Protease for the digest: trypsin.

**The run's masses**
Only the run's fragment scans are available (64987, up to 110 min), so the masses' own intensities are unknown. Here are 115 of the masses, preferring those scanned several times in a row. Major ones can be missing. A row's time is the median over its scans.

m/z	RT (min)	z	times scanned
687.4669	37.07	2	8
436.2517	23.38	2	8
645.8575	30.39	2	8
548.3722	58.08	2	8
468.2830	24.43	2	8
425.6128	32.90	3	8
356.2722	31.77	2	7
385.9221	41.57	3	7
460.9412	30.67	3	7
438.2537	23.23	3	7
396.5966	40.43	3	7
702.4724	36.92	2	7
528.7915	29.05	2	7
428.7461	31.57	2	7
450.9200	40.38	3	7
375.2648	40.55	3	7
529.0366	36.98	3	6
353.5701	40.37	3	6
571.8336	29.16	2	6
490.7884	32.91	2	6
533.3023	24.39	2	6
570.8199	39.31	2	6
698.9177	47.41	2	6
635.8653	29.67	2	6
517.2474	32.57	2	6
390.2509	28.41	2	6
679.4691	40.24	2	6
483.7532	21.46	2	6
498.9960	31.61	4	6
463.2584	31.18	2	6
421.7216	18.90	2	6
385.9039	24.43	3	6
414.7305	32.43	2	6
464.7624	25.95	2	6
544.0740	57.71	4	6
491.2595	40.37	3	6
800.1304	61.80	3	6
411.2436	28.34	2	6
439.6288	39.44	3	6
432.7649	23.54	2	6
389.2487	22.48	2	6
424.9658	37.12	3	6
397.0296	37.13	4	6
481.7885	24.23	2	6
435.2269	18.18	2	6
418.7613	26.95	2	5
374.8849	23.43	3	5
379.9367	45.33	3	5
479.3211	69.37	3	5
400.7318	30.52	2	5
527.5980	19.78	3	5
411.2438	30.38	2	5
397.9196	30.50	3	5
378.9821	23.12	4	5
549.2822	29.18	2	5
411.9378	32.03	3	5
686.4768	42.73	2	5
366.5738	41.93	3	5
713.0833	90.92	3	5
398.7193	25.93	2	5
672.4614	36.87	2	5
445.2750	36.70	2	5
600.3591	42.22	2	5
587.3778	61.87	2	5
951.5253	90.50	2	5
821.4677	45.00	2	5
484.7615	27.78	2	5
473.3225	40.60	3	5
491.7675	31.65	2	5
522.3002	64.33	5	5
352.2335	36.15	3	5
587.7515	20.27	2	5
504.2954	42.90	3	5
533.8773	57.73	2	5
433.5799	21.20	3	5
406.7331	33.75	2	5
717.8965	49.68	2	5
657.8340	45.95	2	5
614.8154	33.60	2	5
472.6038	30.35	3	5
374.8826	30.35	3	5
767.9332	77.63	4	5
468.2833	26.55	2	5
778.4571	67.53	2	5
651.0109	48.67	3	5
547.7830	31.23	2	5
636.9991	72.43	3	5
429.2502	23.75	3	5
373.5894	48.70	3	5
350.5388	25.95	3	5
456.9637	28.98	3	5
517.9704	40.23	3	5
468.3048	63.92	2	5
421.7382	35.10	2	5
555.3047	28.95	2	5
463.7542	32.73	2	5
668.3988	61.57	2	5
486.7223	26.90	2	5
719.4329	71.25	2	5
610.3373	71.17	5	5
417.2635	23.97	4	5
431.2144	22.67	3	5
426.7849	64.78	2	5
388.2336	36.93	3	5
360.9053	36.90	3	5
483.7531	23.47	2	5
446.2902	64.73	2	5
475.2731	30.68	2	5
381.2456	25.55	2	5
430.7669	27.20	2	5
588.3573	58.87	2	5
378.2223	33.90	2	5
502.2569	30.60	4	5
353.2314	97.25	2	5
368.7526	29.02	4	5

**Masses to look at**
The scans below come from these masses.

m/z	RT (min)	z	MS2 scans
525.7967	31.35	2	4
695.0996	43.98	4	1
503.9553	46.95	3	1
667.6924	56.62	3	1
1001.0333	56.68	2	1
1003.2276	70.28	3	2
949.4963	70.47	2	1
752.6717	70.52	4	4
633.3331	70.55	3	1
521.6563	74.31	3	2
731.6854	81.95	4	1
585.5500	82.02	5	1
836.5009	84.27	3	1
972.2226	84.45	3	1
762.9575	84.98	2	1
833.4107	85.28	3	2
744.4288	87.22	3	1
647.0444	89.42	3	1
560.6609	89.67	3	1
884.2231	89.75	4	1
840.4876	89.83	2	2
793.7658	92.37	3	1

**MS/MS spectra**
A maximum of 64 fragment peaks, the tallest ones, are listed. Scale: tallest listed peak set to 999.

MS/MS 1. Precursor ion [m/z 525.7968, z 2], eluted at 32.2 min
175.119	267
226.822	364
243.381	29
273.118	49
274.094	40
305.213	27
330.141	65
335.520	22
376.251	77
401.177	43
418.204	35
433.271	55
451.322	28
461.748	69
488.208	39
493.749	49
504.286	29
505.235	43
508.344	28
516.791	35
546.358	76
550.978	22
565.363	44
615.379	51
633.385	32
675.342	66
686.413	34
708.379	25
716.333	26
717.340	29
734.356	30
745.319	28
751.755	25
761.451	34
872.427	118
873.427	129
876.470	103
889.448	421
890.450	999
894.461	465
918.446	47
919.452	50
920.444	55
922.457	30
Assignment: (tmtpro)-AGISAGDR (prob. 50%); alternatively (tmtpro)-AGLSAGDR (prob. 50%)
The sequence fits with Ile and with Leu.
Marked peaks under the best match: 175.119 -> y1, 876.470 -> b7, 376.251 -> b1, 546.358 -> b3, 675.342 -> y7, 330.141 -> y3-NH3, 433.271 -> b2, 615.379 -> b4-H2O, 273.118 -> y2-NH3, 505.235 -> y5, 401.177 -> y4-NH3, 488.208 -> y5-NH3, 418.204 -> y4, 516.791 -> precursor-H2O²⁺, 761.451 -> b6, 686.413 -> b5-H2O, 633.385 -> b4, 305.213 -> tag ion

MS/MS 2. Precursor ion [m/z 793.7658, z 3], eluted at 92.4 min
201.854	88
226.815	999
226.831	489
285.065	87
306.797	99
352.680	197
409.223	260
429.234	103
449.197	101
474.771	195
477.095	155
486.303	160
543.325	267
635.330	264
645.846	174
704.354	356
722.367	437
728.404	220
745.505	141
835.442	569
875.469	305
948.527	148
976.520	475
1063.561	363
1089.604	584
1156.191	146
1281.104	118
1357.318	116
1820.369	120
Assignment: (tmtpro)-DSQSLLDQVITFANGPLTR (prob. 99%)
Marked peaks: 1089.604 -> y10, 835.442 -> b5, 976.520 -> y9, 722.367 -> b4, 1063.561 -> b7, 704.354 -> b4-H2O, 875.469 -> y8, 543.325 -> y5, 635.330 -> b3, 728.404 -> y7, 486.303 -> y4, 948.527 -> b6, 429.234 -> y8-H2O²⁺

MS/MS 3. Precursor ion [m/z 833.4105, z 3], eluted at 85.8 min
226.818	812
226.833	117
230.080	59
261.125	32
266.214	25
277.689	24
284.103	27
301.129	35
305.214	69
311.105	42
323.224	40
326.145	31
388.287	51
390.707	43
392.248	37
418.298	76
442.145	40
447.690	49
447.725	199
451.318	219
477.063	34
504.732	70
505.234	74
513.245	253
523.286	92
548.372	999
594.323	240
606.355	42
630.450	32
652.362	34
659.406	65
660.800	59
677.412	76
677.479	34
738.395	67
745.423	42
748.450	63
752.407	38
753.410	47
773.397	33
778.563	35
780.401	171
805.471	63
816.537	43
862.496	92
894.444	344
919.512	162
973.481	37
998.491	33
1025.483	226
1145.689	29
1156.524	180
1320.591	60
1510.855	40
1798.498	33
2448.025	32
Assignment: (tmtpro)-SMAWNMMYM(ox)LGGGAEPK(tmtpro) (prob. 99%)
Marked peaks: 548.372 -> y2, 894.444 -> b5, 594.323 -> b3, 1025.483 -> b6, 451.318 -> y1, 1156.524 -> b7, 780.401 -> b4, 919.512 -> y7, 523.286 -> b2, 862.496 -> y6, 677.412 -> y3, 305.214 -> tag ion, 659.406 -> y3-H2O, 805.471 -> y5, 748.450 -> y4, 311.105 -> int YM(ox), 442.145 -> int MYM(ox), 752.407 -> a4, 392.248 -> b1, 301.129 -> int WN, 261.125 -> int M(ox)L

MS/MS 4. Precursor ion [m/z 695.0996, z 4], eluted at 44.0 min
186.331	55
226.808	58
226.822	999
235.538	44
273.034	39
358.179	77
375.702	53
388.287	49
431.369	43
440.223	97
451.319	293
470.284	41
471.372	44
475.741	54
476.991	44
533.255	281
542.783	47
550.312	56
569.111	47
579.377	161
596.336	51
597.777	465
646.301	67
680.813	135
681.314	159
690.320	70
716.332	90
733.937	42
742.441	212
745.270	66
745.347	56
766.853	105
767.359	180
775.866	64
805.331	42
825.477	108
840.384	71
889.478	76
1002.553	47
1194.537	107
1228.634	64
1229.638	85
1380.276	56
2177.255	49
Assignment: (tmtpro)-HGHNEADEPSATQPLM(ox)YQK(tmtpro) (prob. 99%)
Marked peaks: 597.777 -> b8²⁺, 451.319 -> y1, 533.255 -> b7²⁺, 742.441 -> y3, 767.359 -> b12-H2O²⁺ isotope, 579.377 -> y2, 681.314 -> b10-H2O²⁺ isotope, 680.813 -> b10-H2O²⁺, 825.477 -> y4-CH4SO, 1194.537 -> b8, 766.853 -> b12-H2O²⁺, 440.223 -> b5²⁺, 716.332 -> b11-H2O²⁺, 358.179 -> int PLM(ox), 889.478 -> y4, 646.301 -> b9²⁺, 775.866 -> b12²⁺, 550.312 -> y6²⁺, 475.741 -> b6²⁺, 375.702 -> b4²⁺, 1002.553 -> y5

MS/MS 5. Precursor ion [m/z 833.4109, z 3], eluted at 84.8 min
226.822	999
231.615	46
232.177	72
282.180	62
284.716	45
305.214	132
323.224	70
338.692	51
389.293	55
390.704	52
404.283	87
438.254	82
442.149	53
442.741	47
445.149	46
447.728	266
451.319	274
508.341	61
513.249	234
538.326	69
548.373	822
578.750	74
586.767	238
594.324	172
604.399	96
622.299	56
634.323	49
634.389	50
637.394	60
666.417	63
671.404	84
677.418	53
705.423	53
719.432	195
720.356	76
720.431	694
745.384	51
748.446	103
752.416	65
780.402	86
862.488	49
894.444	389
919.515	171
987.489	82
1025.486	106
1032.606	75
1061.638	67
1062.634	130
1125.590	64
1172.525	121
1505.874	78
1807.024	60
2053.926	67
Same precursor as scan 3. A modification may sit on another residue here, which would move the fragments between the two sites. Recurring here: scan 3's b5, b6, y1, y2, y3, y4, y6 and y7.
Assignment: (tmtpro)-SMAWNMM(ox)YMLGGGAEPK(tmtpro) (prob. 98%)
Marked peaks: 548.373 -> y2, 894.444 -> b5, 451.319 -> y1, 594.324 -> b3, 919.515 -> y7, 305.214 -> tag ion, 1172.525 -> b7, 1025.486 -> b6, 748.446 -> y4, 780.402 -> b4, 1032.606 -> y8, 442.149 -> int MM(ox)Y, 677.418 -> y3, 862.488 -> y6

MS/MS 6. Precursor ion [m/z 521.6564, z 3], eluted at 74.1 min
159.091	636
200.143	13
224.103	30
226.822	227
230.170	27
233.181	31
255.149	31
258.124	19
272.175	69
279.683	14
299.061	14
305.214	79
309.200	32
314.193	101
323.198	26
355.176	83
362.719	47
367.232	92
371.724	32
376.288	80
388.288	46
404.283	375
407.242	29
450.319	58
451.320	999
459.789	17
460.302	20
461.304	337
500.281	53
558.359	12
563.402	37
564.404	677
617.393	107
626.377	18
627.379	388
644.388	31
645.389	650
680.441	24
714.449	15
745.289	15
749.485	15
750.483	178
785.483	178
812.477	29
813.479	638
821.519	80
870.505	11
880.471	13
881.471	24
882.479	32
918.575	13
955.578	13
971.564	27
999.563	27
Assignment: (tmtpro)-VGPSPAWLK(tmtpro) (prob. 99%)
Marked peaks: 451.320 -> y1, 564.404 -> y2, 645.389 -> b4, 813.479 -> b6, 159.091 -> immonium W, 627.379 -> b4-H2O, 404.283 -> b1, 461.304 -> b2, 785.483 -> a6, 750.483 -> y3, 617.393 -> a4, 367.232 -> y3-NH3²⁺, 355.176 -> int PAW, 376.288 -> a1, 821.519 -> y4, 305.214 -> tag ion, 999.563 -> b7, 971.564 -> a7, 258.124 -> int AW, 459.789 -> y5²⁺, 918.575 -> y5, 558.359 -> b3

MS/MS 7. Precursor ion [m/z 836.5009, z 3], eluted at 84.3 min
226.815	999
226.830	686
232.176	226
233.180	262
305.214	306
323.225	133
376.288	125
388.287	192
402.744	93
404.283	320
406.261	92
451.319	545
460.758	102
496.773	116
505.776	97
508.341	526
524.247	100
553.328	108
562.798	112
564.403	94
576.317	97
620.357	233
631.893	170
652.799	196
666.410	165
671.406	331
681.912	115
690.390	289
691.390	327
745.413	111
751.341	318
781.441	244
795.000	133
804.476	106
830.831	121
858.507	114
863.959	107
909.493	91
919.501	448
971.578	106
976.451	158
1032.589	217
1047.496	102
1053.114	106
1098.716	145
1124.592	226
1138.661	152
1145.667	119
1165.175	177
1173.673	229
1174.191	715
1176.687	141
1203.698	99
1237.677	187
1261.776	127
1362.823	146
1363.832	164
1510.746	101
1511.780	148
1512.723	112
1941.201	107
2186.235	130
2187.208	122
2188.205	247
Assignment: (tmtpro)-VSQ(deam)ALDILTYTNK(tmtpro)K(tmtpro) (prob. 98%)
Marked peaks: 451.319 -> y1, 919.501 -> b6, 691.390 -> b4, 404.283 -> b1, 305.214 -> tag ion, 620.357 -> b3, 1032.589 -> b7, 1363.832 -> y6 isotope, 1362.823 -> y6, 1098.716 -> y4, 795.000 -> y8²⁺, 1261.776 -> y5, 376.288 -> a1, 830.831 -> precursor-NH3³⁺, 1145.667 -> b8, 681.912 -> y6²⁺, 804.476 -> b5

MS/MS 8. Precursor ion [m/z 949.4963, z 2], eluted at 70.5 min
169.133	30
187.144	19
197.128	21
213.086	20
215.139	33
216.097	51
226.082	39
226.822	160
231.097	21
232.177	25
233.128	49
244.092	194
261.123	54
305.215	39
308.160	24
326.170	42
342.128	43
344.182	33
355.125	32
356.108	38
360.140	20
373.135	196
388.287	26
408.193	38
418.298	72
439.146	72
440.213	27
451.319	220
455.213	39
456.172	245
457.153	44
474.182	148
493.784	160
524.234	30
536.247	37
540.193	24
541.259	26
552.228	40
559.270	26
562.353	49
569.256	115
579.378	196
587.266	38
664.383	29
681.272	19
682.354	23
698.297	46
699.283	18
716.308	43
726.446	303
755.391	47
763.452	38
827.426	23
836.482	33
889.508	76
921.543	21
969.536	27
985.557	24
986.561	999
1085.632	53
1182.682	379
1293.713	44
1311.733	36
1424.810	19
Assignment: NEETLEPVPYFQK(tmtpro) (prob. 99%)
Marked peaks: 986.561 -> y5, 1182.682 -> y7, 726.446 -> y3, 456.172 -> b4-H2O, 451.319 -> y1, 579.378 -> y2, 373.135 -> b3, 244.092 -> b2, 474.182 -> b4, 569.256 -> b5-H2O, 889.508 -> y4, 261.123 -> int PY, 1085.632 -> y6, 216.097 -> a2, 233.128 -> int PY-CO, 562.353 -> y2-NH3, 698.297 -> b6-H2O, 457.153 -> b4-NH3, 1293.713 -> y8-H2O, 342.128 -> int EET-H2O, 716.308 -> b6, 326.170 -> int EPV, 305.215 -> tag ion, 226.082 -> b2-H2O, 587.266 -> b5, 408.193 -> int PYF, 356.108 -> b3-NH3, 536.247 -> int PYFQ, 1311.733 -> y8, 215.139 -> int TL, 344.182 -> int ETL, 355.125 -> b3-H2O, 169.133 -> int PV-CO, 969.536 -> y5-NH3, 559.270 -> a5, 308.160 -> int EPV-H2O, 197.128 -> int PV, 231.097 -> int ET, 360.140 -> int EET, 213.086 -> int ET-H2O, 187.144 -> int TL-CO, 1424.810 -> y9, 699.283 -> b6-NH3

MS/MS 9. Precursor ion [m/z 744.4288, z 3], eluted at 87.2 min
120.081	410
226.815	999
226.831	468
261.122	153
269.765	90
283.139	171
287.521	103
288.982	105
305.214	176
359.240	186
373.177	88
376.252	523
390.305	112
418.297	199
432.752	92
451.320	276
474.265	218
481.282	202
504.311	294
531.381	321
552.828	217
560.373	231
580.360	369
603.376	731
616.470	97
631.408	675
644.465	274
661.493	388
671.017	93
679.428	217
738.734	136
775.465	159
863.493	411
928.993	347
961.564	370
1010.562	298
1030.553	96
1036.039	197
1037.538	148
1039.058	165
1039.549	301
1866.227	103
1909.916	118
Assignment: (tmtpro)-AQVPYFFLPGGAVEK(tmtpro) (prob. 99%)
Marked peaks: 603.376 -> b3, 376.252 -> b1, 863.493 -> b5, 120.081 -> immonium F, 961.564 -> y7, 580.360 -> y2, 1010.562 -> b6, 504.311 -> b2, 451.320 -> y1, 679.428 -> y3, 481.282 -> y7²⁺, 305.214 -> tag ion, 283.139 -> int PGGA, 432.752 -> y6²⁺

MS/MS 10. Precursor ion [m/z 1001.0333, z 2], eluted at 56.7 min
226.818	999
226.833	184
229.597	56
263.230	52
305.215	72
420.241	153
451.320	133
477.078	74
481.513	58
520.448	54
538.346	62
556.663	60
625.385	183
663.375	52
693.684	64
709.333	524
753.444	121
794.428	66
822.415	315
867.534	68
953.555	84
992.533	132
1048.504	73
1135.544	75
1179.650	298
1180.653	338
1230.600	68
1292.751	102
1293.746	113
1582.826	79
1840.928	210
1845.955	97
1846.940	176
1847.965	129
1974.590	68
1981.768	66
Assignment: (tmtpro)-DSSDLPESLQSSK(tmtpro) (prob. 99%)
Marked peaks: 709.333 -> b4, 1180.653 -> y8 isotope, 822.415 -> b5, 1179.650 -> y8, 625.385 -> y3, 420.241 -> b1, 451.320 -> y1, 992.533 -> precursor-NH3²⁺, 753.444 -> y4, 1293.746 -> y9 isotope, 1292.751 -> y9, 953.555 -> y6, 1135.544 -> b8, 1048.504 -> b7, 305.215 -> tag ion, 538.346 -> y2

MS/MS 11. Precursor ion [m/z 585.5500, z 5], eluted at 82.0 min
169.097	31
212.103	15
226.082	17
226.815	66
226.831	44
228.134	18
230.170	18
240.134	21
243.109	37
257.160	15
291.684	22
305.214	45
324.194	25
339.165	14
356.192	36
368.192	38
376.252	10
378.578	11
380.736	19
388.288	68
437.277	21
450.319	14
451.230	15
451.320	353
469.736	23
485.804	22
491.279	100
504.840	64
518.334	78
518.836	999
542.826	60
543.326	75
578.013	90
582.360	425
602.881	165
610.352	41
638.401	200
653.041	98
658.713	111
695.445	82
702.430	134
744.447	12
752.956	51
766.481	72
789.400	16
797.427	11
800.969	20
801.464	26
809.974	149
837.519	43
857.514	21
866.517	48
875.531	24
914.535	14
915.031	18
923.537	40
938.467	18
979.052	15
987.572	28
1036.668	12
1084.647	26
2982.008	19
Assignment: (tmtpro)-ADLK(tmtpro)PAAQTNINQLAAIMK(tmtpro) (prob. 99%)
Marked peaks: 518.836 -> b4²⁺, 582.360 -> y2, 451.320 -> y1, 638.401 -> b7²⁺, 602.881 -> b6²⁺, 809.974 -> b10²⁺, 702.430 -> b8²⁺, 491.279 -> b2, 695.445 -> y3, 766.481 -> y4, 752.956 -> b9²⁺, 866.517 -> b11²⁺, 305.214 -> tag ion, 837.519 -> y5, 923.537 -> b12²⁺, 368.192 -> int PAAQ, 243.109 -> int NQ, 356.192 -> int INQ, 169.097 -> int PA, 987.572 -> b13²⁺, 801.464 -> b10-NH3²⁺, 291.684 -> y2²⁺, 240.134 -> int PAA, 857.514 -> b11-H2O²⁺, 800.969 -> b10-H2O²⁺, 228.134 -> int NI, 915.031 -> b12-NH3²⁺, 979.052 -> b13-NH3²⁺, 914.535 -> b12-H2O²⁺, 744.447 -> b9-NH3²⁺, 1036.668 -> b4, 376.252 -> b1

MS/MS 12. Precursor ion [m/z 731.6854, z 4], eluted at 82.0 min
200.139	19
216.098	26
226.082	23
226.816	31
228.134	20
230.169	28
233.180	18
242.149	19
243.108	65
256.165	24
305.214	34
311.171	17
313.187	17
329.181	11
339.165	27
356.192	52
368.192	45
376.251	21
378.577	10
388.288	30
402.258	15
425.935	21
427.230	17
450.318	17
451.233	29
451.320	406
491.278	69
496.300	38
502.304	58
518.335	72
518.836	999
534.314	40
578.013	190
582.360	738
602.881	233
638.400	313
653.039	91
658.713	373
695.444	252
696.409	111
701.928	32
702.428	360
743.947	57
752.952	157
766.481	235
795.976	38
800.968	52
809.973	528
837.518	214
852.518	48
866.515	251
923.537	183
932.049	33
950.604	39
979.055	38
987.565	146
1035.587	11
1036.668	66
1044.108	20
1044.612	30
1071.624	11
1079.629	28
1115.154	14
The same neutral mass as scan 11, at another charge and at about the same time. Shared peaks include scan 11's b11²⁺, b12²⁺, b13²⁺, y1, y2, y3, y4 and y5.
Assignment: (tmtpro)-ADLK(tmtpro)PAAQTNINQLAAIMK(tmtpro) (prob. 99%)
Marked peaks: 518.836 -> b4²⁺, 582.360 -> y2, 809.973 -> b10²⁺, 451.320 -> y1, 702.428 -> b8²⁺, 638.400 -> b7²⁺, 695.444 -> y3, 866.515 -> b11²⁺, 766.481 -> y4, 602.881 -> b6²⁺, 837.518 -> y5, 923.537 -> b12²⁺, 752.952 -> b9²⁺, 987.565 -> b13²⁺, 491.278 -> b2, 1036.668 -> b4, 243.108 -> int NQ, 743.947 -> b9-H2O²⁺, 800.968 -> b10-H2O²⁺, 356.192 -> int INQ, 368.192 -> int PAAQ, 950.604 -> y6, 979.055 -> b13-NH3²⁺, 305.214 -> tag ion, 1044.612 -> b14²⁺ isotope, 1079.629 -> b15²⁺, 216.098 -> int TN, 256.165 -> int LAA, 376.251 -> b1, 228.134 -> int NI, 1044.108 -> b14²⁺, 242.149 -> int QL, 200.139 -> int NI-CO, 427.230 -> int NQLA, 313.187 -> int QLA, 311.171 -> int TNI-H2O, 1115.154 -> b16²⁺, 329.181 -> int TNI, 1035.587 -> b14-NH3²⁺

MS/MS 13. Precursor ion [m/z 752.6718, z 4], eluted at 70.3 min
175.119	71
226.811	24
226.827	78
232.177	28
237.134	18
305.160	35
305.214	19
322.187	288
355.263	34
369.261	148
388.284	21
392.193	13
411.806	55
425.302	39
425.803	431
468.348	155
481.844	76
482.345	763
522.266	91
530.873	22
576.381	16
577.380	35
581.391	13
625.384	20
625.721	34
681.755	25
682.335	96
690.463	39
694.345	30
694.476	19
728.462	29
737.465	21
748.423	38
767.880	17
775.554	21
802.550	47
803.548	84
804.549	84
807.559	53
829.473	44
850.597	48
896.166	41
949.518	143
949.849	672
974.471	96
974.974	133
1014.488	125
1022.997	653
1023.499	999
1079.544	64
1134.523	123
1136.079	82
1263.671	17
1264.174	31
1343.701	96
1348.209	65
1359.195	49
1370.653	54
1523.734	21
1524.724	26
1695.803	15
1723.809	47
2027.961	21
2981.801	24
Assignment: (tmtpro)-K(tmtpro)LIPPSQTFPRPAPMSEAEFR (prob. 99%)
Marked peaks: 1023.499 -> y18²⁺ isotope, 482.345 -> b3²⁺, 1022.997 -> y18²⁺, 425.803 -> b2²⁺, 322.187 -> y2, 369.261 -> b1²⁺, 974.974 -> y17²⁺ isotope, 1014.488 -> y18-NH3²⁺, 1134.523 -> y10, 682.335 -> y18³⁺, 974.471 -> y17²⁺, 522.266 -> y4, 1136.079 -> y20²⁺, 175.119 -> y1, 1079.544 -> y19²⁺, 1370.653 -> y12-NH3, 850.597 -> b2, 829.473 -> b17³⁺, 896.166 -> b19³⁺, 305.160 -> y2-NH3, 625.721 -> b11³⁺ isotope, 694.345 -> y12²⁺, 728.462 -> b8-H2O²⁺, 530.873 -> b4²⁺, 737.465 -> b8²⁺, 2027.961 -> y18-NH3, 625.384 -> b11³⁺, 305.214 -> tag ion, 767.880 -> y13²⁺

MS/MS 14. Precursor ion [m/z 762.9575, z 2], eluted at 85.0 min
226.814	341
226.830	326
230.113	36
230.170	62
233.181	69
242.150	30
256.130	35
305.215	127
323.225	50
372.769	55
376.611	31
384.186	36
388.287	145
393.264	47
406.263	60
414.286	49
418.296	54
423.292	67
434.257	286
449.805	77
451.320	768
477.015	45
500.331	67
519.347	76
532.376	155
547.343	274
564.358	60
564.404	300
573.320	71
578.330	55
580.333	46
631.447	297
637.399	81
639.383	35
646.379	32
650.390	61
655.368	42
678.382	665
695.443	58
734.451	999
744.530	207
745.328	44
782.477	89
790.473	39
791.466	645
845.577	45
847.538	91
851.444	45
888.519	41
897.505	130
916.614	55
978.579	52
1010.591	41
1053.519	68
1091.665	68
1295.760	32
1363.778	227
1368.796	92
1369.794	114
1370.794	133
Assignment: (tmtpro)-EIMLPWK(tmtpro) (prob. 99%)
Marked peaks: 734.451 -> y3, 451.320 -> y1, 678.382 -> b3, 791.466 -> b4, 434.257 -> b1, 547.343 -> b2, 305.215 -> tag ion, 847.538 -> y4, 637.399 -> y2, 519.347 -> a2, 1091.665 -> y6, 650.390 -> a3, 406.263 -> a1, 978.579 -> y5, 888.519 -> b5

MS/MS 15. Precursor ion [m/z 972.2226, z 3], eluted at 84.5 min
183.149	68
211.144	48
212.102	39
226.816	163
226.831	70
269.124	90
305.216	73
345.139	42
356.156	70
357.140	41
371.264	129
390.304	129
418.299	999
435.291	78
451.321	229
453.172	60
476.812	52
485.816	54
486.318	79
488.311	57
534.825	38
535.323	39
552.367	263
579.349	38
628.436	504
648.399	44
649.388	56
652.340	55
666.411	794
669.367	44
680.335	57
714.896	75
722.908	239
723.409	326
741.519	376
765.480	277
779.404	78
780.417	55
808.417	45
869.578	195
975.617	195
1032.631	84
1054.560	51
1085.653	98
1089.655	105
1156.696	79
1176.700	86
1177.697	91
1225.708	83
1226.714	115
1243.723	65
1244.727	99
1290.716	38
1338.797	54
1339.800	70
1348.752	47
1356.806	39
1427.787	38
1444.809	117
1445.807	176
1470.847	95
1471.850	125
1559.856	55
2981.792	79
Assignment: (tmtpro)-IPLLQTDASINPGNSGGPLVNTK(tmtpro) (prob. 75%); alternatively (tmtpro)-IPLIQTDASINPGNSGGPLVNTK(tmtpro) (prob. 20%)
The sequence fits with Ile and with Leu.
Marked peaks under the best match: 418.299 -> b1, 666.411 -> y3, 628.436 -> b3, 741.519 -> b4, 723.409 -> y12²⁺ isotope, 765.480 -> y4, 552.367 -> y2, 722.908 -> y12²⁺, 451.321 -> y1, 975.617 -> y6, 869.578 -> b5, 1445.807 -> y12 isotope, 390.304 -> a1, 1471.850 -> b11 isotope, 1444.809 -> y12, 1226.714 -> b9-H2O isotope, 1089.655 -> y8, 1244.727 -> b9 isotope, 1085.653 -> b7, 1470.847 -> b11, 1177.697 -> y9 isotope, 269.124 -> int NPG, 1176.700 -> y9, 1032.631 -> y7, 1225.708 -> b9-H2O, 1156.696 -> b8, 305.216 -> tag ion, 356.156 -> int PGNS, 1339.800 -> b10-H2O isotope, 183.149 -> int PL-CO, 1243.723 -> b9, 488.311 -> y6²⁺, 649.388 -> y3-NH3, 1338.797 -> b10-H2O, 211.144 -> int PL, 648.399 -> y3-H2O, 345.139 -> int QTD, 1356.806 -> b10, 212.102 -> int NP, 1427.787 -> y12-NH3

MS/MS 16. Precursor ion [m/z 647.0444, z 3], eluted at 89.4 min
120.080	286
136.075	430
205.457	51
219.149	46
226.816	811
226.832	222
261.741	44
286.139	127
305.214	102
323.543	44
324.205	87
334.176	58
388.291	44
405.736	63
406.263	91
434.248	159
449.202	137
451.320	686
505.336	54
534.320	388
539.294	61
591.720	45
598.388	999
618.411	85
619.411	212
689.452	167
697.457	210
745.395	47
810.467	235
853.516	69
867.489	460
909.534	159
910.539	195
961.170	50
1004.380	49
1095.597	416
Assignment: (tmtpro)-TQLYGLDFVFK(tmtpro) (prob. 99%)
Marked peaks: 598.388 -> y2, 451.320 -> y1, 867.489 -> b5, 136.075 -> immonium Y, 1095.597 -> b7, 534.320 -> b2, 120.080 -> immonium F, 810.467 -> b4, 619.411 -> a3, 697.457 -> y3, 449.202 -> int YGLD, 286.139 -> int GLD, 305.214 -> tag ion, 406.263 -> b1, 334.176 -> int LYG

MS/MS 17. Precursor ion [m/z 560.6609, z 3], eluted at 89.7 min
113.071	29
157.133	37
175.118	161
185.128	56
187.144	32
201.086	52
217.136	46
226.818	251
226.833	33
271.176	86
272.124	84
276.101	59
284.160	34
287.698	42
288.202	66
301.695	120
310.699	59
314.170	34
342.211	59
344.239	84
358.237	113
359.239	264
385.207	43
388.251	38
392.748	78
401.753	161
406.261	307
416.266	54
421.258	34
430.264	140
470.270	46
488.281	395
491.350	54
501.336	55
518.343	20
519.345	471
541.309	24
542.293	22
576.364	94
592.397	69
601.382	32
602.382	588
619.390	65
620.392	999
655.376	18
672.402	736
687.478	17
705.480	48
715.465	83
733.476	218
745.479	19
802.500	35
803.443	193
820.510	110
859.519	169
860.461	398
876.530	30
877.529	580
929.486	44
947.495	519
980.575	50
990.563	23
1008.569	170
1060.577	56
Assignment: (tmtpro)-TLTLSGMLAEAIR (prob. 99%)
Marked peaks: 620.392 -> b3, 672.402 -> y6, 602.382 -> b3-H2O, 877.529 -> b6, 947.495 -> y9, 519.345 -> b2, 860.461 -> y8, 488.281 -> y4, 406.261 -> b1, 359.239 -> y3, 733.476 -> b4, 803.443 -> y7, 1008.569 -> b7, 859.519 -> b6-H2O, 175.118 -> y1, 820.510 -> b5, 271.176 -> y2-NH3, 272.124 -> int AEA, 715.465 -> b4-H2O, 592.397 -> a3, 288.202 -> y2, 342.211 -> y3-NH3, 276.101 -> int SGM, 1060.577 -> y10, 185.128 -> int LA, 501.336 -> b2-H2O, 491.350 -> a2, 201.086 -> int AE, 980.575 -> a7, 705.480 -> a4, 470.270 -> y4-H2O, 929.486 -> y9-H2O, 385.207 -> int LAEA, 157.133 -> int LA-CO, 802.500 -> b5-H2O, 314.170 -> int LAE, 541.309 -> y5-H2O, 990.563 -> b7-H2O, 542.293 -> y5-NH3, 655.376 -> y6-NH3

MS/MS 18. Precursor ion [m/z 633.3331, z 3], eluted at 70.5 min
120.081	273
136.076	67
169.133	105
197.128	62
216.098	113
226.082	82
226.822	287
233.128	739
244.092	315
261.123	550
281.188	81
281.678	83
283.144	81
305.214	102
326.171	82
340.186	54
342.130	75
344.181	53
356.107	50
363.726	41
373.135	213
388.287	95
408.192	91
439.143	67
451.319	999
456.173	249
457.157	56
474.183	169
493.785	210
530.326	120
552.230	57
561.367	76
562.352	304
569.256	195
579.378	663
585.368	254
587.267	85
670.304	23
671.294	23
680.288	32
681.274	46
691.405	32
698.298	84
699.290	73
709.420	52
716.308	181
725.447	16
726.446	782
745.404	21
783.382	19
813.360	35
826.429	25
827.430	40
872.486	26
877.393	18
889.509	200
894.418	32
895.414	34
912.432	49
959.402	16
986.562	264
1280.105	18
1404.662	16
Same neutral mass as scan 8, in a different charge state and at about the same time. Shared peaks include that scan's b4, b5, b6, y1, y2, y3, y4 and y5.
Assignment: NEETLEPVPYFQK(tmtpro) (prob. 99%)
Marked peaks: 451.319 -> y1, 726.446 -> y3, 233.128 -> int PY-CO, 579.378 -> y2, 261.123 -> int PY, 244.092 -> b2, 562.352 -> y2-NH3, 120.081 -> immonium F, 986.562 -> y5, 456.173 -> b4-H2O, 373.135 -> b3, 493.785 -> y5²⁺, 889.509 -> y4, 569.256 -> b5-H2O, 716.308 -> b6, 474.183 -> b4, 216.098 -> a2, 169.133 -> int PV-CO, 305.214 -> tag ion, 408.192 -> int PYF, 587.267 -> b5, 698.298 -> b6-H2O, 281.678 -> y2-NH3²⁺, 326.171 -> int EPV, 226.082 -> b2-H2O, 561.367 -> y2-H2O, 136.076 -> immonium Y, 197.128 -> int PV, 457.157 -> b4-NH3, 340.186 -> int LEP, 344.181 -> int ETL, 709.420 -> y3-NH3, 356.107 -> b3-NH3, 912.432 -> b8, 363.726 -> y3²⁺, 813.360 -> b7, 895.414 -> b8-H2O isotope, 894.418 -> b8-H2O, 872.486 -> y4-NH3

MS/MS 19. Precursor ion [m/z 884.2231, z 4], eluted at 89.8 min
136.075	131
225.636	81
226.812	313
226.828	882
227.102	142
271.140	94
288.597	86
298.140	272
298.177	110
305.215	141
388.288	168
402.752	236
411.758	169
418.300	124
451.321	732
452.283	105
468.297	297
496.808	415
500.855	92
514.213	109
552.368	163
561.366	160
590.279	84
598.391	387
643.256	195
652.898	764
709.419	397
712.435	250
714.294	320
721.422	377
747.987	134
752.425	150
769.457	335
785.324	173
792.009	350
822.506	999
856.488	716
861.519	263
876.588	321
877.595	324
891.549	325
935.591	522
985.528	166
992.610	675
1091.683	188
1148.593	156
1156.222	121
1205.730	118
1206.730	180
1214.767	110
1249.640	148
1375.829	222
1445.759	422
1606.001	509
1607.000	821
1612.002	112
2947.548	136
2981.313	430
Assignment: (tmtpro)-FLGSLIGVNVAPEASEEAPVTYESGNFK(tmtpro) (prob. 99%)
Marked peaks: 822.506 -> b5, 451.321 -> y1, 856.488 -> y5, 992.610 -> b7, 935.591 -> b6, 1445.759 -> y10, 709.419 -> b4, 598.391 -> y2, 769.457 -> y4, 298.140 -> int APE, 712.435 -> y3, 1375.829 -> b11, 643.256 -> int PEASEE, 1091.683 -> b8, 985.528 -> y6, 1148.593 -> y7, 752.425 -> y4-NH3, 1249.640 -> y8, 227.102 -> int PE, 305.215 -> tag ion, 136.075 -> immonium Y, 1205.730 -> b9, 298.177 -> int PVT, 514.213 -> int PEASE, 452.283 -> b1, 271.140 -> int GVN

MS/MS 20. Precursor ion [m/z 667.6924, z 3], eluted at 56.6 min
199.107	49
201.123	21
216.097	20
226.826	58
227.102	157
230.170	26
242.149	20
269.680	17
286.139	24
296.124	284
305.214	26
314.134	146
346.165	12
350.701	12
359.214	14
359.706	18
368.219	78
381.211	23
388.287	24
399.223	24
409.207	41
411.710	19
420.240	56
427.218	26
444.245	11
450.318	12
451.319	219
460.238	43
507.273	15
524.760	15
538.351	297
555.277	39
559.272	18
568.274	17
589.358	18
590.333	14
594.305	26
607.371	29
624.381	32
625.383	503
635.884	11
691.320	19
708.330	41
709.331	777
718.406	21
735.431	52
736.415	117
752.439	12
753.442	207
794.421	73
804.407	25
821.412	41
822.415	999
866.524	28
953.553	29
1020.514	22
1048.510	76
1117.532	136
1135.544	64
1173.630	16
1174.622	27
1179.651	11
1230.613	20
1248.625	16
Same neutral mass as scan 10, in a different charge state and at about the same time. Recurring here: that scan's b7, b8, y1, y2, y3, y4, y6 and y8.
Assignment: (tmtpro)-DSSDLPESLQSSK(tmtpro) (prob. 99%)
Marked peaks: 822.415 -> b5, 709.331 -> b4, 625.383 -> y3, 538.351 -> y2, 296.124 -> int PES-H2O, 451.319 -> y1, 753.442 -> y4, 227.102 -> int PE, 314.134 -> int PES, 1117.532 -> b8-H2O, 736.415 -> y4-NH3, 368.219 -> y4-H2O²⁺, 1048.510 -> b7, 794.421 -> a5, 1135.544 -> b8, 420.240 -> b1, 735.431 -> y4-H2O, 199.107 -> int PE-CO, 555.277 -> int PESLQ, 953.553 -> y6, 607.371 -> y3-H2O, 866.524 -> y5, 594.305 -> b3, 305.214 -> tag ion, 427.218 -> int LPES, 804.407 -> b5-H2O, 1020.514 -> a7, 201.123 -> int SL, 242.149 -> int LQ, 1230.613 -> b9-H2O, 216.097 -> int QS, 691.320 -> b4-H2O, 269.680 -> y2²⁺, 1248.625 -> b9, 507.273 -> b2, 590.333 -> y8²⁺, 1179.651 -> y8

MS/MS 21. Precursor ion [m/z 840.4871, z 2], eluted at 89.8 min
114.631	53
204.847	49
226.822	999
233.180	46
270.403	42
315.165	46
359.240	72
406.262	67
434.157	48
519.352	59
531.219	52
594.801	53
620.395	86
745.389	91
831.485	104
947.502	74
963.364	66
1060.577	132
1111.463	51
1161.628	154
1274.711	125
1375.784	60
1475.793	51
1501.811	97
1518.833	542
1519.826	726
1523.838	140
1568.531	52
Same neutral mass as scan 17, in a different charge state and at about the same time. Recurring here: that scan's b1, b2, b3, y3, y9 and y10.
Assignment: (tmtpro)-TLTLSGMLAEAIR (prob. 90%)
Marked peaks: 1161.628 -> y11, 1060.577 -> y10, 1274.711 -> y12, 831.485 -> precursor-H2O²⁺, 620.395 -> b3, 947.502 -> y9, 359.240 -> y3, 406.262 -> b1, 519.352 -> b2

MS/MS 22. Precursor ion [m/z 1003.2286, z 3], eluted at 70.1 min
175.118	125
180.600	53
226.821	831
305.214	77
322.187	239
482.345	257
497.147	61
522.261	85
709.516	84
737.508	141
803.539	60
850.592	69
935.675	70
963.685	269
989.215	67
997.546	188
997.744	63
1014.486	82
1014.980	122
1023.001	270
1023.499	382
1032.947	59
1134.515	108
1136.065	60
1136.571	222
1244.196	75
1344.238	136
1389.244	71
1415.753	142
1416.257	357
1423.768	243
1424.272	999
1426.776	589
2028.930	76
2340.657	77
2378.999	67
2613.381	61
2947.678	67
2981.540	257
Same neutral mass as scan 13, at another charge and at about the same time. Shared peaks include scan 13's b2, b3²⁺, y1, y2, y4, y10, y18²⁺ and y20²⁺.
Assignment: (tmtpro)-K(tmtpro)LIPPSQTFPRPAPMSEAEFR (prob. 90%)
Marked peaks: 1023.499 -> y18²⁺ isotope, 1023.001 -> y18²⁺, 963.685 -> b3, 482.345 -> b3²⁺, 322.187 -> y2, 997.546 -> precursor-NH3³⁺, 737.508 -> b1, 175.118 -> y1, 1014.980 -> y18-NH3²⁺ isotope, 1134.515 -> y10, 522.261 -> y4, 709.516 -> a1, 1014.486 -> y18-NH3²⁺, 305.214 -> tag ion, 935.675 -> a3, 850.592 -> b2, 1136.065 -> y20²⁺

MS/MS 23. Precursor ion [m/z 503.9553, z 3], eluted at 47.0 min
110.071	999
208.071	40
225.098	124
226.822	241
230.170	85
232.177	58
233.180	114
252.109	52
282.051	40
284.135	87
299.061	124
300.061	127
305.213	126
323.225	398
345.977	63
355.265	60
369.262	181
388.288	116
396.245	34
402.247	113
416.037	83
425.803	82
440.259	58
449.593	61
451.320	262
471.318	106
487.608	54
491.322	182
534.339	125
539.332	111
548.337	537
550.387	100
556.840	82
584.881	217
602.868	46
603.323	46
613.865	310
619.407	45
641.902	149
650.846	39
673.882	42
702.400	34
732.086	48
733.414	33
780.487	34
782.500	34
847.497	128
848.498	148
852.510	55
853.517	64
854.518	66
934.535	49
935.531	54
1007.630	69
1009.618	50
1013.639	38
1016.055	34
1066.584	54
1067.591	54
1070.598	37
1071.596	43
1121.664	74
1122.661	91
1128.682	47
Assignment: (tmtpro)-K(tmtpro)LMMNHQ (prob. 85%)
Marked peaks: 110.071 -> immonium H, 613.865 -> b5²⁺, 491.322 -> b3²⁺, 369.262 -> b1²⁺, 305.213 -> tag ion, 284.135 -> y2, 425.803 -> b2²⁺, 556.840 -> b4²⁺, 673.882 -> b6-NH3²⁺

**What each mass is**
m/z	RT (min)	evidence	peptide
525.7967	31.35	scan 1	(tmtpro)-AGISAGDR (I or L uncertain)
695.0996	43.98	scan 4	(tmtpro)-HGHNEADEPSATQPLM(ox)YQK(tmtpro)
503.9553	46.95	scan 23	(tmtpro)-K(tmtpro)LMMNHQ
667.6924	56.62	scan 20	(tmtpro)-DSSDLPESLQSSK(tmtpro)
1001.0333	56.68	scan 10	(tmtpro)-DSSDLPESLQSSK(tmtpro)
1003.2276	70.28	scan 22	(tmtpro)-K(tmtpro)LIPPSQTFPRPAPMSEAEFR
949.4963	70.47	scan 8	NEETLEPVPYFQK(tmtpro)
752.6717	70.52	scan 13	(tmtpro)-K(tmtpro)LIPPSQTFPRPAPMSEAEFR
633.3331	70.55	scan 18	NEETLEPVPYFQK(tmtpro)
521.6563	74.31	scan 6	(tmtpro)-VGPSPAWLK(tmtpro)
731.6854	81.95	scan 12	(tmtpro)-ADLK(tmtpro)PAAQTNINQLAAIMK(tmtpro)
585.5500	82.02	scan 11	(tmtpro)-ADLK(tmtpro)PAAQTNINQLAAIMK(tmtpro)
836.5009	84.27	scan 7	(tmtpro)-VSQ(deam)ALDILTYTNK(tmtpro)K(tmtpro)
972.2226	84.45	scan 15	(tmtpro)-IPLLQTDASINPGNSGGPLVNTK(tmtpro) (I or L uncertain)
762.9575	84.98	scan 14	(tmtpro)-EIMLPWK(tmtpro)
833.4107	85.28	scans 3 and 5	(tmtpro)-SMAWNMMYM(ox)LGGGAEPK(tmtpro)
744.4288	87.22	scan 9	(tmtpro)-AQVPYFFLPGGAVEK(tmtpro)
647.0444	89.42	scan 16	(tmtpro)-TQLYGLDFVFK(tmtpro)
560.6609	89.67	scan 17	(tmtpro)-TLTLSGMLAEAIR
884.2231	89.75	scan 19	(tmtpro)-FLGSLIGVNVAPEASEEAPVTYESGNFK(tmtpro)
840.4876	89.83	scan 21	(tmtpro)-TLTLSGMLAEAIR
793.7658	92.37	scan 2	(tmtpro)-DSQSLLDQVITFANGPLTR